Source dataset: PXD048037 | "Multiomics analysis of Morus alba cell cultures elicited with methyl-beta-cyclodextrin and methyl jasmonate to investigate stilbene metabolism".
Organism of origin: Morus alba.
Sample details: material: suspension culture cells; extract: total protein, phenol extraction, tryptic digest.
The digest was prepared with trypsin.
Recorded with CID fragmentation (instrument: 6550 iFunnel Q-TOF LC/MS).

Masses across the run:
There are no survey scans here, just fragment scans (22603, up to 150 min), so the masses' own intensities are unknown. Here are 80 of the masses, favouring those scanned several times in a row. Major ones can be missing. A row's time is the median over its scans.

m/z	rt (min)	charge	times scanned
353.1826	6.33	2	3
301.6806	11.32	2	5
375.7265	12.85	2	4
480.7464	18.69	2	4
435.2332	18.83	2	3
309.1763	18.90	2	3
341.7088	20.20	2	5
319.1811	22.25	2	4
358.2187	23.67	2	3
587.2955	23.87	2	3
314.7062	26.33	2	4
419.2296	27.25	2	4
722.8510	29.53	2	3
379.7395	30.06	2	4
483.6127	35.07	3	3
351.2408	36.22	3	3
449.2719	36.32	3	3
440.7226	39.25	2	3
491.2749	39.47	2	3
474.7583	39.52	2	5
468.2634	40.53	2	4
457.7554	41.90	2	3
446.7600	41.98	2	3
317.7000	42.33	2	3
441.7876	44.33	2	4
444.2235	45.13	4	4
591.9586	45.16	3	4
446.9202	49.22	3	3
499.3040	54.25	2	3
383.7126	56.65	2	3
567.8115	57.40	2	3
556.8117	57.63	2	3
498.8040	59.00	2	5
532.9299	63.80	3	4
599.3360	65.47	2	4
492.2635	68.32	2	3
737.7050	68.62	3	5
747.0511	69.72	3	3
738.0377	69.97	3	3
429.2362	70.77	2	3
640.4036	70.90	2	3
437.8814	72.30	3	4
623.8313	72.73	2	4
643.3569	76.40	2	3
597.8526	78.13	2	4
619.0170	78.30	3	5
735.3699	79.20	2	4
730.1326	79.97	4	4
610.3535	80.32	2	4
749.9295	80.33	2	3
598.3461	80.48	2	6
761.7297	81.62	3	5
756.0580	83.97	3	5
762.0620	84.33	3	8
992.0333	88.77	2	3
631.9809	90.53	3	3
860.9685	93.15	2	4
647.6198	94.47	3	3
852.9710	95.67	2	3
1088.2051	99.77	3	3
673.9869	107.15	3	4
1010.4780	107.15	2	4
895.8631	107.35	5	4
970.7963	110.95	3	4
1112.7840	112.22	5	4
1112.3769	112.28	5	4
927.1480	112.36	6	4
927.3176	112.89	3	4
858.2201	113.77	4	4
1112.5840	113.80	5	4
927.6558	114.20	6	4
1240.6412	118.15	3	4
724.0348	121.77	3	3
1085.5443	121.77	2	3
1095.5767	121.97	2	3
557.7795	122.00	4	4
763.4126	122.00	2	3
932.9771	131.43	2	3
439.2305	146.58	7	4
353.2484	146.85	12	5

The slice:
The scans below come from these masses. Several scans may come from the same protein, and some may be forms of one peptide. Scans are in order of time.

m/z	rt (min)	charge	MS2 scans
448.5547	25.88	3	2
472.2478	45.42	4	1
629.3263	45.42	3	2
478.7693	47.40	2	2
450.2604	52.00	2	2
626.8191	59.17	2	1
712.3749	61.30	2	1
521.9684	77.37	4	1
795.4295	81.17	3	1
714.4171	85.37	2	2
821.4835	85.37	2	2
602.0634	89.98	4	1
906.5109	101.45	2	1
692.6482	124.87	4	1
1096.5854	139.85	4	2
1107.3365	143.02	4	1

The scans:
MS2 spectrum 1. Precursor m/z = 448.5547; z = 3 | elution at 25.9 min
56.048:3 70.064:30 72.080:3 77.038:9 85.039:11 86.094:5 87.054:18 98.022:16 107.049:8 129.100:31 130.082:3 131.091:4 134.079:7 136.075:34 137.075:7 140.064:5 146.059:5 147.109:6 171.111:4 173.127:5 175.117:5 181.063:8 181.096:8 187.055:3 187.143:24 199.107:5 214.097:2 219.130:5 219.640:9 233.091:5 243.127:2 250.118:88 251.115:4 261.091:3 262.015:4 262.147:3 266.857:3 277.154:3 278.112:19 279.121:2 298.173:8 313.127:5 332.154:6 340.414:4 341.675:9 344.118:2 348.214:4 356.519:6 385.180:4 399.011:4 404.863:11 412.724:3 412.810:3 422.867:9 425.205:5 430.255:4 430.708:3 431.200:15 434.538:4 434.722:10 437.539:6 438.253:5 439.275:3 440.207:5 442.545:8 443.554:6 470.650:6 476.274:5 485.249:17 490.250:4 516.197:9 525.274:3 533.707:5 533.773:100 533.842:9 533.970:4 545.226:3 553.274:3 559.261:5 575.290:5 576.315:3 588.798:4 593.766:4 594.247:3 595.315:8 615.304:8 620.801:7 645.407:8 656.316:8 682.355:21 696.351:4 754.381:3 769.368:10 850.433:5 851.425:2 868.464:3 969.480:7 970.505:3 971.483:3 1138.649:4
Ion assignments: y(3)++ 219.640, y(4)++ 277.154, y(5)++ 341.675, y(6) 769.368, y(7)++ 434.722, y(8) 969.480, y(8)++ 485.249, y(9)++ 533.773, y(10)++ 615.304, b(2) 278.112, b(5) 575.290, y(7)-H2O 850.433, y(7)-NH3 851.425, b(2)-NH3 261.091, a(1) 87.054, a(2) 250.118, prec-H2O+++ 442.545, int(PT-CO) 171.111, int(PT-H2O) 181.096, int(PT) 199.107, int(PTV) 298.173, Imm-P 70.064, Imm-V 72.080, Imm-Y 136.075
First choice: NYPTVSEDYKK - 0.99
From: L-ascorbate peroxidase (APX, A0A2P1EDR3, Morus alba)

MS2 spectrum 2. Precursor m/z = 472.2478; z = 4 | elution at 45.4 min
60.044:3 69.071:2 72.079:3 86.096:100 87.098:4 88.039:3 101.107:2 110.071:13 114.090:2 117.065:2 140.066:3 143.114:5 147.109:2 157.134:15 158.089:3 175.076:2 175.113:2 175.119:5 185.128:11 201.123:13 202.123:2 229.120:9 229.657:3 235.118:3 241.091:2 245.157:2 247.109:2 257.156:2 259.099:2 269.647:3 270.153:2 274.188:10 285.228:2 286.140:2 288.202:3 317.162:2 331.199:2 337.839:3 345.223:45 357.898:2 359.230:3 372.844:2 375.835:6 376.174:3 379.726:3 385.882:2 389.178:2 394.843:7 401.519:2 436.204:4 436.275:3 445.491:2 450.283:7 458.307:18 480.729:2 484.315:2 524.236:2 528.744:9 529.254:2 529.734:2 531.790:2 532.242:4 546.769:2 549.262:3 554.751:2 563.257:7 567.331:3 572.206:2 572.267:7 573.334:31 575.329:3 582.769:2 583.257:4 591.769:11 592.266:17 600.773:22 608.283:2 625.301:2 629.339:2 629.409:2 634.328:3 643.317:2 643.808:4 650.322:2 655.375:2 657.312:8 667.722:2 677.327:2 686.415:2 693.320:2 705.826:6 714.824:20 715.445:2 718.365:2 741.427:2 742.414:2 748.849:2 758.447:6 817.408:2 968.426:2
Ion assignments: y(1) 175.119, y(2) 274.188, y(3) 345.223, y(4) 458.307, y(4)++ 229.657, y(5) 573.334, y(6) 686.415, b(2) 235.118, b(4)++ 247.109, b(6) 677.327, b(8)++ 436.204, b(10)++ 528.744, b(11)++ 572.267, b(12)++ 600.773, b(13)++ 657.312, b(14)++ 714.824, y(1)-NH3 158.089, y(2)-NH3 257.156, y(16)-H2O++ 817.408, b(11)-H2O++ 563.257, b(12)-H2O++ 591.769, b(12)-NH3++ 592.266, b(14)-H2O++ 705.826, int(LA-CO) 157.134, int(LA) 185.128, int(GLD) 286.140, Imm-S 60.044, Imm-V 72.079, Imm-L/I 86.096, Imm-D 88.039, Imm-H 110.071, Imm-L/I 13C 87.098
First choice: HPEELAHGANSGLDIAVR - 0.90
From: L-ascorbate peroxidase (APX, A0A2P1EDR3, Morus alba)

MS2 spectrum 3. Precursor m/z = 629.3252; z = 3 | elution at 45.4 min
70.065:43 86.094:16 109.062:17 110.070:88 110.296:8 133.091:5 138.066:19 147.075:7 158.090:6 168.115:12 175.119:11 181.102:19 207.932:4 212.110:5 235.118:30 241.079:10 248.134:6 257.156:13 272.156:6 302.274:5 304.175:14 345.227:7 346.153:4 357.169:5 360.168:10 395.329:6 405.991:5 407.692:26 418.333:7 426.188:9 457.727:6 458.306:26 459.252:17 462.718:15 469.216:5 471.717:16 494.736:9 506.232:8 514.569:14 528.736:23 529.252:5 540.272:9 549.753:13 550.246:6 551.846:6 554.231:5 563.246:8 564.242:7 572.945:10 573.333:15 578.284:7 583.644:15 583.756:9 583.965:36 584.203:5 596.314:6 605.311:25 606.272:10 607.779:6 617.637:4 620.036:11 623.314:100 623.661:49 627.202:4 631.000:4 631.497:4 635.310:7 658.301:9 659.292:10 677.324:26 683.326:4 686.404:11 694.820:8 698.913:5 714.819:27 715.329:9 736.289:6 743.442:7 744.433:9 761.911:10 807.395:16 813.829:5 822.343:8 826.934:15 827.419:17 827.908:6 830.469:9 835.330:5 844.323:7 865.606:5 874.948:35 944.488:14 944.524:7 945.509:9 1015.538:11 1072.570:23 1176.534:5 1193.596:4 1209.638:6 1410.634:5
Same neutral mass as scan 2, at another charge and at about the same time. Shared peaks include that scan's b(2), b(6), b(14)++, y(1), y(3), y(4) and y(5).
Ion assignments: y(1) 175.119, y(3) 345.227, y(4) 458.306, y(5) 573.333, y(7) 743.442, y(8) 830.469, y(9) 944.524, y(10) 1015.538, y(11) 1072.570, y(12) 1209.638, y(12)++ 605.311, y(15)++ 761.911, y(17)++ 874.948, b(2) 235.118, b(6) 677.324, b(7)++ 407.692, b(9)++ 471.717, b(14)++ 714.819, y(1)-NH3 158.090, y(2)-NH3 257.156, y(12)-H2O++ 596.314, b(3)-H2O 346.153, b(9)-H2O++ 462.718, b(11)-H2O++ 563.246, b(14)-H2O 1410.634, prec-H2O+++ 623.314, Imm-P 70.065, Imm-L/I 86.094, Imm-H 110.070
First choice: HPEELAHGANSGLDIAVR - 0.99
From: L-ascorbate peroxidase (APX, A0A2P1EDR3, Morus alba)

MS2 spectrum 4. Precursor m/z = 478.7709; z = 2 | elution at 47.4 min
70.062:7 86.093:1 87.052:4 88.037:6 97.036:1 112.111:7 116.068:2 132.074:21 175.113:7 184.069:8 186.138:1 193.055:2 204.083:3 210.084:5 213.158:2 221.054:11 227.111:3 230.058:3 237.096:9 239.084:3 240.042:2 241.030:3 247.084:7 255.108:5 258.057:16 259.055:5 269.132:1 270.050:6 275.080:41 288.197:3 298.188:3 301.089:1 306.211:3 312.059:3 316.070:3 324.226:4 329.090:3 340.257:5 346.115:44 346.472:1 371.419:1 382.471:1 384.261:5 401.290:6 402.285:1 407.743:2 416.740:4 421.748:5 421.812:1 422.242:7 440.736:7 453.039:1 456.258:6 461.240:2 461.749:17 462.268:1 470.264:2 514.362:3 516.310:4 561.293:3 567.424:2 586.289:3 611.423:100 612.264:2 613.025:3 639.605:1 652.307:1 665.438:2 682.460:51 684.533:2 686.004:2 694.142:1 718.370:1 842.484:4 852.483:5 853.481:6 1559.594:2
Ion assignments: y(3) 401.290, y(4) 514.362, y(5) 611.423, y(5)++ 306.211, y(6) 682.460, y(7) 842.484, y(7)++ 421.748, b(2) 275.080, b(3) 346.115, y(3)-NH3 384.261, y(6)-NH3 665.438, b(2)-NH3 258.057, b(3)-NH3 329.090, b(6)-NH3 652.307, a(2) 247.084, prec-NH3++ 470.264, int(PLI) 324.226, int(LIL) 340.257
First choice: NC(cam)APLILR - 0.99
From: L-ascorbate peroxidase (APX, A0A2P1EDR3, Morus alba)

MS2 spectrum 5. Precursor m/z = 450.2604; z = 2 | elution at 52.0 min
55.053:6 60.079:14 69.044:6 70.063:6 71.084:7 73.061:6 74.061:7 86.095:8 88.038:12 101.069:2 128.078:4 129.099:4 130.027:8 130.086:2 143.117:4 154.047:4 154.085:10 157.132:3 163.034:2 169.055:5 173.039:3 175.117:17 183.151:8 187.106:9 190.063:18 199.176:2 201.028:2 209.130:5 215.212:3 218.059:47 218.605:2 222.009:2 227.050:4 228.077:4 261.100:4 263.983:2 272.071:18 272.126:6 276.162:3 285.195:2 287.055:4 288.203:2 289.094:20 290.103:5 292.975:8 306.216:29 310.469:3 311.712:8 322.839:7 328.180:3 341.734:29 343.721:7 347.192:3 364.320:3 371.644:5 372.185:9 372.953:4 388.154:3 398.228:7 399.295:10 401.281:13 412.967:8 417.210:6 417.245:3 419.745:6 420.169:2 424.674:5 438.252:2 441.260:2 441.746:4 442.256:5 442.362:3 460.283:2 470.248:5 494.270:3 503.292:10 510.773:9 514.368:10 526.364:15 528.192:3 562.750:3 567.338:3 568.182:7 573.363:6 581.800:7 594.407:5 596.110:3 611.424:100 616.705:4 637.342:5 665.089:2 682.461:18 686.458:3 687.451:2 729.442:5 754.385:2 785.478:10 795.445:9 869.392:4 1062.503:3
Compared with scan 4, this peptide measures about 57.02 Da lighter. Shared peaks include scan 4's y(3), y(4), y(5), y(5)++ and y(6). Moved by the same mass: scan 4's b(2) to 218.059, b(3) to 289.094, y(7) to 785.478.
Ion assignments: y(1) 175.117, y(2) 288.203, y(3) 401.281, y(4) 514.368, y(5) 611.424, y(5)++ 306.216, y(6) 682.461, y(6)++ 341.734, y(7) 785.478, b(2) 218.059, b(3) 289.094, y(5)-NH3 594.407, b(3)-NH3 272.071, a(2) 190.063, a(3) 261.100, prec-H2O++ 441.260, prec-NH3++ 441.746, Imm-P 70.063, Imm-L/I 86.095
First choice: NCAPLILR - 0.99
From: L-ascorbate peroxidase (APX, A0A2P1EDR3, Morus alba)

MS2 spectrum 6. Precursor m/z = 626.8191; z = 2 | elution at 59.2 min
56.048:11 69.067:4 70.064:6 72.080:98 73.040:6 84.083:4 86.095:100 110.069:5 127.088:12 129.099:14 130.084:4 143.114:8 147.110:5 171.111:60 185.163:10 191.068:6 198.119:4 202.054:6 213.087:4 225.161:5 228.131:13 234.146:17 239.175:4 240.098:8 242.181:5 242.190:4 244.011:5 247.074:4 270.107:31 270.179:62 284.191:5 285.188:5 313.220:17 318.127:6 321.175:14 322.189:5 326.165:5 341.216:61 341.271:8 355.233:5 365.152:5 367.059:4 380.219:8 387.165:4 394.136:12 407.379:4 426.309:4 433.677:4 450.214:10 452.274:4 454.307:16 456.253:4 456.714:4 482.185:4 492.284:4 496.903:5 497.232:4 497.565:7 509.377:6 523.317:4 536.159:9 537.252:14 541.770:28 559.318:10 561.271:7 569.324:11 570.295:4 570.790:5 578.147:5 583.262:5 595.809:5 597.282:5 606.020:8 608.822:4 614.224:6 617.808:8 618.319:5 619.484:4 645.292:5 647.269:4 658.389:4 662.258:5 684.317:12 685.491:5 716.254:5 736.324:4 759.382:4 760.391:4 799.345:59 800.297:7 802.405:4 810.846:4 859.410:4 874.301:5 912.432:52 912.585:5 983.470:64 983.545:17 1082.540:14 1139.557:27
Ion assignments: y(1) 147.110, y(2) 234.146, y(3) 321.175, y(4) 450.214, y(5) 537.252, y(6) 684.317, y(7) 799.345, y(8) 912.432, y(8)++ 456.714, y(9) 983.470, y(10) 1082.540, y(10)++ 541.770, y(11) 1139.557, b(2) 171.111, b(3) 270.179, b(4) 341.216, b(5) 454.307, b(6) 569.324, y(1)-NH3 130.084, y(11)-H2O++ 561.271, a(3) 242.190, a(4) 313.220, a(5) 426.309, prec-H2O++ 617.808, prec-NH3++ 618.319, Imm-V 72.080, Imm-L/I 86.095
First choice: IGVAIDFSESSK - 0.90
From: UspA domain-containing protein (L484_023651, W9RS34, Morus notabilis)

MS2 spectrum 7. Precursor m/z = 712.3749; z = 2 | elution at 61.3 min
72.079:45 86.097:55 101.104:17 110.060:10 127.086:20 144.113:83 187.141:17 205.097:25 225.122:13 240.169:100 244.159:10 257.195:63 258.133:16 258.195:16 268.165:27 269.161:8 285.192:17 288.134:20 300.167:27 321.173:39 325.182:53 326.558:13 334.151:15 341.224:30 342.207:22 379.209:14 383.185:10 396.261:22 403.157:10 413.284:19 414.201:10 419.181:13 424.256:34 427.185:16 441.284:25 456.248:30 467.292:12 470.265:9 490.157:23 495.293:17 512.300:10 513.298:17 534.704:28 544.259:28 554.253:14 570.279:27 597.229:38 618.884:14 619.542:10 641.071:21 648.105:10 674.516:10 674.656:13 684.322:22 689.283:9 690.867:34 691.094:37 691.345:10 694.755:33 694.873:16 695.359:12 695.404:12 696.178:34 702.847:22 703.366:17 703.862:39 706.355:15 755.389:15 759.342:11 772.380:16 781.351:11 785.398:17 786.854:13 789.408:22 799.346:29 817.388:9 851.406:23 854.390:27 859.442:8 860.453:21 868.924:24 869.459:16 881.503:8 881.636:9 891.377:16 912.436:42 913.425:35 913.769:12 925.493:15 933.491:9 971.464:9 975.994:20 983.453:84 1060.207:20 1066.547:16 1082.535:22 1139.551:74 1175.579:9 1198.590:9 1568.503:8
Relative to scan 6, this peptide measures about 171.11 Da heavier. The peaks in common include that scan's y(3), y(6), y(7), y(8), y(9), y(10) and y(11). Moved by the same mass: that scan's b(3) to 441.284 (b(4) here).
Ion assignments: y(3) 321.173, y(6) 684.322, y(7) 799.346, y(8) 912.436, y(9) 983.453, y(10) 1082.535, y(11) 1139.551, y(11)++ 570.279, b(2) 285.192, b(3) 342.207, b(4) 441.284, y(6)-NH3++ 334.151, y(7)-H2O 781.351, b(2)-NH3 268.165, b(3)-NH3 325.182, b(4)-NH3 424.256, b(5)-NH3 495.293, a(1) 144.113, a(2) 257.195, a(4) 413.284, prec-H2O++ 703.366, prec-NH3++ 703.862, Imm-V 72.079, Imm-L/I 86.097
First choice: K(carb)IGVAIDFSESSK - 0.90
From: UspA domain-containing protein (L484_023651, W9RS34, Morus notabilis)

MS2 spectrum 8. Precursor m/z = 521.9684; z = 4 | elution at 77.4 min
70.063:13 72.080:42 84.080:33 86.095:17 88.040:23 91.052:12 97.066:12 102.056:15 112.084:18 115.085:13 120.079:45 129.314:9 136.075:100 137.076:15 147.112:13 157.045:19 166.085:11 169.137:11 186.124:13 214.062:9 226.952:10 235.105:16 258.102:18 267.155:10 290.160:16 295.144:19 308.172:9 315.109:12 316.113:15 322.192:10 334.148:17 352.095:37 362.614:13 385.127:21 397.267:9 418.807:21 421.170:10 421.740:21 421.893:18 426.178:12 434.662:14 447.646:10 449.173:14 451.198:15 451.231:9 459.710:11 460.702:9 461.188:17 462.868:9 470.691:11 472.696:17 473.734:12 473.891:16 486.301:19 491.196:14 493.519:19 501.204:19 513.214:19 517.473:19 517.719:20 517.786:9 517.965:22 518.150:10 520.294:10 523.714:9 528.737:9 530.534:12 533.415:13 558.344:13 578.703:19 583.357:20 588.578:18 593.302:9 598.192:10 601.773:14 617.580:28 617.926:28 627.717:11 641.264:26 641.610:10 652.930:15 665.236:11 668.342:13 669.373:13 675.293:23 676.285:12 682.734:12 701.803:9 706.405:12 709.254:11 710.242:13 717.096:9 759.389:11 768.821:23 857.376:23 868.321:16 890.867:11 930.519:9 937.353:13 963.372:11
Ion assignments: none made
First choice: none found

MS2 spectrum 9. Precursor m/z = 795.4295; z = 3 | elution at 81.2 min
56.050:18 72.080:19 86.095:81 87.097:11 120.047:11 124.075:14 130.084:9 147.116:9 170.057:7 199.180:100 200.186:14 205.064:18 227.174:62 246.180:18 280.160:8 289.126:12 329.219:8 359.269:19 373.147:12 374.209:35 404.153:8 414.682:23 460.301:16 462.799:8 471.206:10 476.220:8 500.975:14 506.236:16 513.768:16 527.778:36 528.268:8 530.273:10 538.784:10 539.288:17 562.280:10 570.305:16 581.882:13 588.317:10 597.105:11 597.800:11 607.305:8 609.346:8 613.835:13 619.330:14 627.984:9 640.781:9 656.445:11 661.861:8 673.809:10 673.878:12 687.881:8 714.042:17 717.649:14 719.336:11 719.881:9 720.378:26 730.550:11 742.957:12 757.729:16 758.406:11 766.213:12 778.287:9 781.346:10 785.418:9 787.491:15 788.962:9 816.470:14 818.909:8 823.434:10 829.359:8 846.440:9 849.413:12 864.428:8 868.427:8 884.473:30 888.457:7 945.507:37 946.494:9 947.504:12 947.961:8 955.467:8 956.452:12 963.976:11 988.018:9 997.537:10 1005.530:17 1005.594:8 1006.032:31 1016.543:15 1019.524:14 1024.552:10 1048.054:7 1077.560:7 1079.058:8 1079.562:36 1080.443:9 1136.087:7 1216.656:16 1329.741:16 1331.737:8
Ion assignments: y(1) 147.116, y(2) 246.180, y(3) 359.269, y(6) 656.445, y(7) 816.470, y(8) 945.507, y(9) 1016.543, y(11) 1216.656, y(12) 1329.741, y(16)++ 884.473, y(19)++ 1006.032, y(20)++ 1079.562, y(21)++ 1136.087, y(21)+++ 757.729, b(2) 227.174, b(3) 374.209, b(9) 956.452, b(10)++ 528.268, b(14)++ 720.378, y(1)-NH3 130.084, y(19)-NH3++ 997.537, a(2) 199.180, int(M(ox)G) 205.064, Imm-V 72.080, Imm-L/I 86.095, Imm-L/I 13C 87.097, a(2) 13C 200.186
First choice: LIM(ox)GSVSN(deam)HVISLAEC(cam)PVTIVK - 0.90 / LIM(ox)GSVSNHVISLAEC(cam)PVTIVK at M+1 - 0.05
From: UspA domain-containing protein (L484_023651, W9RS34, Morus notabilis)

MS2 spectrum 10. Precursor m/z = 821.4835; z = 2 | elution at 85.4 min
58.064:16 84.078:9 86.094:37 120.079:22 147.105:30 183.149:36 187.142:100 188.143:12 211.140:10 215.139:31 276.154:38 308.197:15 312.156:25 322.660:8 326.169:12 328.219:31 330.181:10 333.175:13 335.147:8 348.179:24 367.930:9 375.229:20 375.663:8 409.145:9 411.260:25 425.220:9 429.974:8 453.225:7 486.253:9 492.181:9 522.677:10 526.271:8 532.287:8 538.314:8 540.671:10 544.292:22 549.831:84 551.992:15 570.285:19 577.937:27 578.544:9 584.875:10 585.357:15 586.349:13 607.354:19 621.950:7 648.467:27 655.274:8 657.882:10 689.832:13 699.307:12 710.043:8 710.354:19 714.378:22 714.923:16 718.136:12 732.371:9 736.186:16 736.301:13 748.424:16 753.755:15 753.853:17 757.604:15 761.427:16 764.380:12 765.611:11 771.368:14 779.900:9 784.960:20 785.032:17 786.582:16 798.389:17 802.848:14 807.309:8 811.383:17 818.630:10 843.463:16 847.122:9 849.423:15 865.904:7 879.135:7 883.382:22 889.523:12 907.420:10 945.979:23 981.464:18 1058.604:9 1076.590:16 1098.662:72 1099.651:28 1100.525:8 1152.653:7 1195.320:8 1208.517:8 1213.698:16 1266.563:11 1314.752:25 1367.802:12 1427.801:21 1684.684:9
Ion assignments: y(2) 276.154, y(3) 375.229, y(5) 585.357, y(9) 1098.662, y(9)++ 549.831, y(10) 1213.698, y(10)++ 607.354, y(11) 1314.752, y(11)++ 657.882, y(12) 1427.801, b(2) 215.139, b(3) 328.219, b(5) 544.292, b(13)++ 748.424, b(4)-H2O 411.260, a(2) 187.142, int(DPI) 326.169, Imm-L/I 86.094, Imm-F 120.079, a(2) 13C 188.143
First choice: TLLTDPIFRPLVEK - 0.99
From: L-ascorbate peroxidase (APX, A0A2P1EDR3, Morus alba)

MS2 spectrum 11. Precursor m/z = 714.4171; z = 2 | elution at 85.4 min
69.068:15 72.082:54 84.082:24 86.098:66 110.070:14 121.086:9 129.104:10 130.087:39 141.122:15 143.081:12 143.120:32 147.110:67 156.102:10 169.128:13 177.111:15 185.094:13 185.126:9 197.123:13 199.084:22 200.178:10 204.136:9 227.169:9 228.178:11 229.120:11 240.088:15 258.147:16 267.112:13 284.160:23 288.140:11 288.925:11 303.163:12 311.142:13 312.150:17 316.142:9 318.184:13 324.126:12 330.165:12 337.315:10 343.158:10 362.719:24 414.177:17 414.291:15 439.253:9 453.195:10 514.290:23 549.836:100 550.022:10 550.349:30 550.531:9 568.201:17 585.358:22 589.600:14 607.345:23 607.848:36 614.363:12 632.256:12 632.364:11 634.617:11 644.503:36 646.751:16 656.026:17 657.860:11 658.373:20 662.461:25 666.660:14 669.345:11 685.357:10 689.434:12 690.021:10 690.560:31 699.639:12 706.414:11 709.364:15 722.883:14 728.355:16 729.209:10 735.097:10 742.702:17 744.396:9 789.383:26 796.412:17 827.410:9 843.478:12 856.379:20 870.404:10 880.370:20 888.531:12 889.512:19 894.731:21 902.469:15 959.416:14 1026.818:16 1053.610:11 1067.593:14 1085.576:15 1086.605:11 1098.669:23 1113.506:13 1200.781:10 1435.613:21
Compared with scan 10, the neutral mass is about 214.13 Da lighter. Recurring here: that scan's y(5), y(9), y(9)++ and y(10)++. Shifted by that mass: that scan's b(5) to 330.165 (b(3) here).
Ion assignments: y(5) 585.358, y(7) 888.531, y(9) 1098.669, y(9)++ 549.836, y(10)++ 607.345, b(3) 330.165, b(7) 843.478, b(9) 1053.610, y(1)-H2O 129.104, y(1)-NH3 130.087, y(2)-H2O 258.147, y(6)-NH3++ 362.719, b(11)-H2O++ 632.364, int(PLVE) 439.253, Imm-V 72.082, Imm-K-NH3 84.082, Imm-L/I 86.098
First choice: LTDPIFRPLVEK - 0.65
From: L-ascorbate peroxidase (APX, A0A2P1EDR3, Morus alba), if the peptide is right

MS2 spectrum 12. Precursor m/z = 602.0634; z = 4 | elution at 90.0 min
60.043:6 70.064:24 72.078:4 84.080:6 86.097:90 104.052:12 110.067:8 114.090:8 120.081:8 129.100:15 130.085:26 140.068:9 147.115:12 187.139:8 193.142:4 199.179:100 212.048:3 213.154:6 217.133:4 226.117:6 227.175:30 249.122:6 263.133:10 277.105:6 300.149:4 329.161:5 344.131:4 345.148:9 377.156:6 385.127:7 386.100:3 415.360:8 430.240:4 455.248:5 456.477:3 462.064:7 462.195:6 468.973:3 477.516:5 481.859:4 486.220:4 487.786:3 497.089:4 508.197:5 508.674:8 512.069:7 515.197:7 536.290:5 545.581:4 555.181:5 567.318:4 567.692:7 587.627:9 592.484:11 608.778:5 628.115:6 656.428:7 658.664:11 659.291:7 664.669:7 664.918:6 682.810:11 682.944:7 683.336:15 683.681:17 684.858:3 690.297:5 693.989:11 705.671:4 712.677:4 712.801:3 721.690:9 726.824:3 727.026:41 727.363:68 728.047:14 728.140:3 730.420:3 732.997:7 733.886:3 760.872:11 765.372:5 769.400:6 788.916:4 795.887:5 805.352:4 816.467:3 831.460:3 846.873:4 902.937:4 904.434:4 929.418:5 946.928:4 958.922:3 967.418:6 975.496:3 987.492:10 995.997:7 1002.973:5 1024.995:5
Ion assignments: y(1) 147.115, y(6) 656.428, y(7) 816.467, y(13)++ 733.886, y(16)++ 902.937, y(18)++ 995.997, y(19)+++ 683.336, y(20)+++ 727.026, b(2) 227.175, y(1)-H2O 129.100, y(1)-NH3 130.085, y(18)-NH3++ 987.492, b(11)-H2O++ 567.318, a(2) 199.179, Imm-S 60.043, Imm-P 70.064, Imm-K-NH3 84.080, Imm-L/I 86.097, Imm-M 104.052, y(20)+++ 13C 727.363
First choice: LIMGSVSNHVISLAEC(cam)PVTIVK with a potassium ion in place of a proton (+37.956 Da); the site is not settled - 0.25
From: UspA domain-containing protein (L484_023651, W9RS34, Morus notabilis), if the peptide is right

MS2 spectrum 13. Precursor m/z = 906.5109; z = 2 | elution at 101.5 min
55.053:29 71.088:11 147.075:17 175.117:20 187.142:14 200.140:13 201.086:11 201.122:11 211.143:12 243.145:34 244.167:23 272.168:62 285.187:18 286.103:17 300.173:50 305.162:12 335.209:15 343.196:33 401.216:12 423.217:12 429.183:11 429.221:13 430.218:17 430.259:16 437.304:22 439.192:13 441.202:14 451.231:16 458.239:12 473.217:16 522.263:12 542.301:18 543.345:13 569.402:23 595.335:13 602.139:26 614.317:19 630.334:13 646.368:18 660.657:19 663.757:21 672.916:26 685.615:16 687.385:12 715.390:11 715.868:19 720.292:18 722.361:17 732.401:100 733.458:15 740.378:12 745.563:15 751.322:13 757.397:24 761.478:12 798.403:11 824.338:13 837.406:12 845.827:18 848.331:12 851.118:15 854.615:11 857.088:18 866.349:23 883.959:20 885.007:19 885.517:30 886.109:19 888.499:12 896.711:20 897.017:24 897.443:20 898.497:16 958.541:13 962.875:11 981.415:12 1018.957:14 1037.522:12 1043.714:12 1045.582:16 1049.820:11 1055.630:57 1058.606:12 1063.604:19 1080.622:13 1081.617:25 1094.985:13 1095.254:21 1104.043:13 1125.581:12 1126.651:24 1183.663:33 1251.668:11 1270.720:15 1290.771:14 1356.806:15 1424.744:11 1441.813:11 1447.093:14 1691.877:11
Ion assignments: y(1) 175.117, y(3) 451.231, y(4) 522.263, y(6) 732.401, y(9) 1055.630, y(10) 1126.651, y(11) 1183.663, y(12) 1270.720, y(13) 1441.813, b(2) 300.173, b(4) 542.301, b(7) 757.397, b(10) 1080.622, b(12) 1290.771, y(2)-NH3 305.162, y(6)-NH3 715.390, b(7)-NH3 740.378, b(10)-NH3 1063.604, int(WAK(carb)) 429.221
First choice: LWAK(carb)SGAPLIPLAEFR - 0.90
From: UspA domain-containing protein (L484_023651, W9RS34, Morus notabilis)

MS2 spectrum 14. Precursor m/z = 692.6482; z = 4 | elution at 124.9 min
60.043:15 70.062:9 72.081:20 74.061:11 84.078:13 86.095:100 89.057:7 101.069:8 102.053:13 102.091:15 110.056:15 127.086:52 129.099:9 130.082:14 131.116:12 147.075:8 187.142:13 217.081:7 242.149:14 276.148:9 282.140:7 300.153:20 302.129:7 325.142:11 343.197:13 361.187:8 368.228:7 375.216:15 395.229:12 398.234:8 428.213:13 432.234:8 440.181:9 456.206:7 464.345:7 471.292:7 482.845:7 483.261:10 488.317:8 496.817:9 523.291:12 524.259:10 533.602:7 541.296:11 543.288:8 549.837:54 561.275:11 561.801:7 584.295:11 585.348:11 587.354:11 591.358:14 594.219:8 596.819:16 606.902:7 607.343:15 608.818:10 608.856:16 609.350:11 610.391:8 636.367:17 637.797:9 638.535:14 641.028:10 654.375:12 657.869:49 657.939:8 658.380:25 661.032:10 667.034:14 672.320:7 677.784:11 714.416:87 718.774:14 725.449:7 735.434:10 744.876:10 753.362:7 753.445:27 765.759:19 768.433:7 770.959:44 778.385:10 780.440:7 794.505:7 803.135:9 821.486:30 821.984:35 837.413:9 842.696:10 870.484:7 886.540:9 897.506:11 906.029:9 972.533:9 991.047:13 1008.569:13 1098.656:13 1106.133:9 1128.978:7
Relative to scan 10, this peptide measures about 1125.61 Da heavier. Recurring here: that scan's y(5), y(9), y(9)++, y(10)++ and y(11)++.
Ion assignments: y(1)++ 74.061, y(3) 375.216, y(4) 488.317, y(5) 585.348, y(9) 1098.656, y(9)++ 549.837, y(10)++ 607.343, y(11)++ 657.869, y(12)++ 714.416, y(13)++ 770.959, y(14)++ 821.486, b(3) 300.153, b(5) 541.296, b(6) 654.375, b(7) 753.445, b(3)-H2O 282.140, b(4)-H2O 395.229, b(5)-H2O 523.291, b(5)-NH3 524.259, b(6)-H2O 636.367, b(7)-H2O 735.434, a(1) 102.053, a(7) 725.449, int(TD) 217.081, int(LQ) 242.149, Imm-S 60.043, Imm-P 70.062, Imm-V 72.081, Imm-L/I 86.095, Imm-Q 101.069, y(14)++ 13C 821.984
First choice: EGLLQLVSDK(carb)TLLTDPIFRPLVEK - 0.90
From: L-ascorbate peroxidase (APX, A0A2P1EDR3, Morus alba)

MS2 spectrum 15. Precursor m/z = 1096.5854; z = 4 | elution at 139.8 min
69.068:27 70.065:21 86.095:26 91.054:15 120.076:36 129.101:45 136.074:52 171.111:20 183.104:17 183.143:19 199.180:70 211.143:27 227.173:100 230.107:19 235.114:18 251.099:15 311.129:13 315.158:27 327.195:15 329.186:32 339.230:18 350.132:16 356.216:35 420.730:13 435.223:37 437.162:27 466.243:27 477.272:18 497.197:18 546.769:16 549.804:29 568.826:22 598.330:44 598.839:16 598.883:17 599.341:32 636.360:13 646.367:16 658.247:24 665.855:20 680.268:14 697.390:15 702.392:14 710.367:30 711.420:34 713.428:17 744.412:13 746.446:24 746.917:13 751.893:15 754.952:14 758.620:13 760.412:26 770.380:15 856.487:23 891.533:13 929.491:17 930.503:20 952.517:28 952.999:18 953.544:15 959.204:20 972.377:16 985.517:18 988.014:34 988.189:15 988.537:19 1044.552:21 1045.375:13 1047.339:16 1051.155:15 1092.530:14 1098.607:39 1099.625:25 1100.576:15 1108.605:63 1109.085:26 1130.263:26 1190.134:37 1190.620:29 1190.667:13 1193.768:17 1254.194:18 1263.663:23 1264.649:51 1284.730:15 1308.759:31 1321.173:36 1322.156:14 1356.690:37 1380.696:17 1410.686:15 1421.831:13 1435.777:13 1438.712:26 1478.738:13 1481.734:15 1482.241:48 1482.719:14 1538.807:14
Ion assignments: y(3) 329.186, y(4) 466.243, y(6) 710.367, y(10)++ 546.769, y(14) 1478.738, y(19)++ 952.517, y(20)++ 988.014, y(21)++ 1044.552, y(22)++ 1108.605, y(23)++ 1190.134, y(24)++ 1263.663, y(25)++ 1321.173, y(26)++ 1356.690, y(28)++ 1481.734, b(2) 227.173, b(3) 356.216, b(9) 1098.607, b(9)++ 549.804, b(10)++ 598.330, b(11) 1308.759, b(12) 1421.831, b(12)++ 711.420, b(13)++ 754.952, b(16)++ 929.491, b(11)-NH3++ 646.367, a(2) 199.180, int(YAD) 350.132, int(ISYA) 435.223, int(SYAD) 437.162, int(YADF) 497.197, Imm-P 70.065, Imm-L/I 86.095, Imm-Y 136.074, y(28)++ 13C 1482.241
First choice: LLEPIKEQFPIISYADFYQLAGVVAVEVTGGPEVPFHPGR - 0.90
From: L-ascorbate peroxidase (APX, A0A2P1EDR3, Morus alba)

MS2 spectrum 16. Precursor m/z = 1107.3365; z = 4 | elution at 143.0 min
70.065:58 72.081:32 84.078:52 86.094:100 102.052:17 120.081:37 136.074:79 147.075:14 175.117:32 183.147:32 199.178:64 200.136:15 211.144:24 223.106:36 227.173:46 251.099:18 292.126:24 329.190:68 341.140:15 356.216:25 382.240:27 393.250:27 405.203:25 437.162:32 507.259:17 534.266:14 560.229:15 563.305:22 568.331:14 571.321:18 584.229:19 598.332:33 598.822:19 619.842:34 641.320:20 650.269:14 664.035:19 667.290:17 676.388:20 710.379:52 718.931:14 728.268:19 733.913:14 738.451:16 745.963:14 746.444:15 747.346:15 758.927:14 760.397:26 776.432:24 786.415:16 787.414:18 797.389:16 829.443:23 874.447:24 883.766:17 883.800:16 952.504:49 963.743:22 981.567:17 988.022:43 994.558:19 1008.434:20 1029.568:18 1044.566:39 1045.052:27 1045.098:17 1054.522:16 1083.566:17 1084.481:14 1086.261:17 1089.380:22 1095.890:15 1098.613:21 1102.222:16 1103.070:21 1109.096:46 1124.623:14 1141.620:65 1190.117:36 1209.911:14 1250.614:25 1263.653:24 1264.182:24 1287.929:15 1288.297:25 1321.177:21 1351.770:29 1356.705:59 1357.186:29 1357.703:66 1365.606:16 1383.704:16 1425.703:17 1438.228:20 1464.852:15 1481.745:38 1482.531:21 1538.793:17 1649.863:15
Ion assignments: y(1) 175.117, y(3) 329.190, y(6) 710.379, y(12) 1250.614, y(17)++ 874.447, y(19)++ 952.504, y(20)++ 988.022, y(21)++ 1044.566, y(23)++ 1190.117, y(24)++ 1263.653, y(25)++ 1321.177, y(26)++ 1356.705, y(27)++ 1438.228, y(28)++ 1481.745, y(31)+++ 1095.890, y(37)+++ 1357.703, b(2) 227.173, b(3) 356.216, b(8) 994.558, b(9) 1141.620, b(9)++ 571.321, b(10)++ 619.842, b(11) 1351.770, b(11)++ 676.388, b(12) 1464.852, b(13)++ 776.432, a(2) 199.178, prec-NH3++++ 1103.070, int(PI) 211.144, int(PIK(carb)EQF) 786.415, Imm-P 70.065, Imm-V 72.081, Imm-L/I 86.094, Imm-F 120.081, Imm-Y 136.074
First choice: LLEPIK(carb)EQFPIISYADFYQLAGVVAVEVTGGPEVPFHPGR - 0.40
From: L-ascorbate peroxidase (APX, A0A2P1EDR3, Morus alba), if the peptide is right

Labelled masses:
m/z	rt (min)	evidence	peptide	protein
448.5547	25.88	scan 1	NYPTVSEDYKK	APX
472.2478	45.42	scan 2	HPEELAHGANSGLDIAVR	APX
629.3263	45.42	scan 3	HPEELAHGANSGLDIAVR	APX
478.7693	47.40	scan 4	NC(cam)APLILR	APX
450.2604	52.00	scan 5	NCAPLILR	APX
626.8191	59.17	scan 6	IGVAIDFSESSK	UspA domain-containing protein (W9RS34)
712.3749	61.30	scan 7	K(carb)IGVAIDFSESSK	UspA domain-containing protein (W9RS34)
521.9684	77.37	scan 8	unassigned	-
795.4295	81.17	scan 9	LIM(ox)GSVSN(deam)HVISLAEC(cam)PVTIVK	UspA domain-containing protein (W9RS34)
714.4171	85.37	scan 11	LTDPIFRPLVEK (uncertain)	APX, if the peptide is right
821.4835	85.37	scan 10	TLLTDPIFRPLVEK	APX
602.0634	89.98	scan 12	LIMGSVSNHVISLAEC(cam)PVTIVK and a potassium ion in place of a proton (+37.956 Da), position not fixed by the fragments (only a guess)	UspA domain-containing protein (W9RS34), if the peptide is right
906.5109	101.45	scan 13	LWAK(carb)SGAPLIPLAEFR	UspA domain-containing protein (W9RS34)
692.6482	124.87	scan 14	EGLLQLVSDK(carb)TLLTDPIFRPLVEK	APX
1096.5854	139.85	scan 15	LLEPIKEQFPIISYADFYQLAGVVAVEVTGGPEVPFHPGR	APX
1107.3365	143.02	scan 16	LLEPIK(carb)EQFPIISYADFYQLAGVVAVEVTGGPEVPFHPGR (only a guess)	APX, if the peptide is right

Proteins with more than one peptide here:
- Scans 1, 2, 3, 4, 5, 10, 14 and 15: 6 peptides of L-ascorbate peroxidase (APX, A0A2P1EDR3, Morus alba). These scans cover residues 4-14, 31-38, 62-119 and 199-222 of its 249 residues. Scans 11 and 16 may belong here too.
- Scans 6, 7, 9 and 13: 4 peptides of UspA domain-containing protein (L484_023651, W9RS34, Morus notabilis). These scans cover residues 6-18, 52-67 and 136-157 of its 164 residues. Scan 12 may belong here too.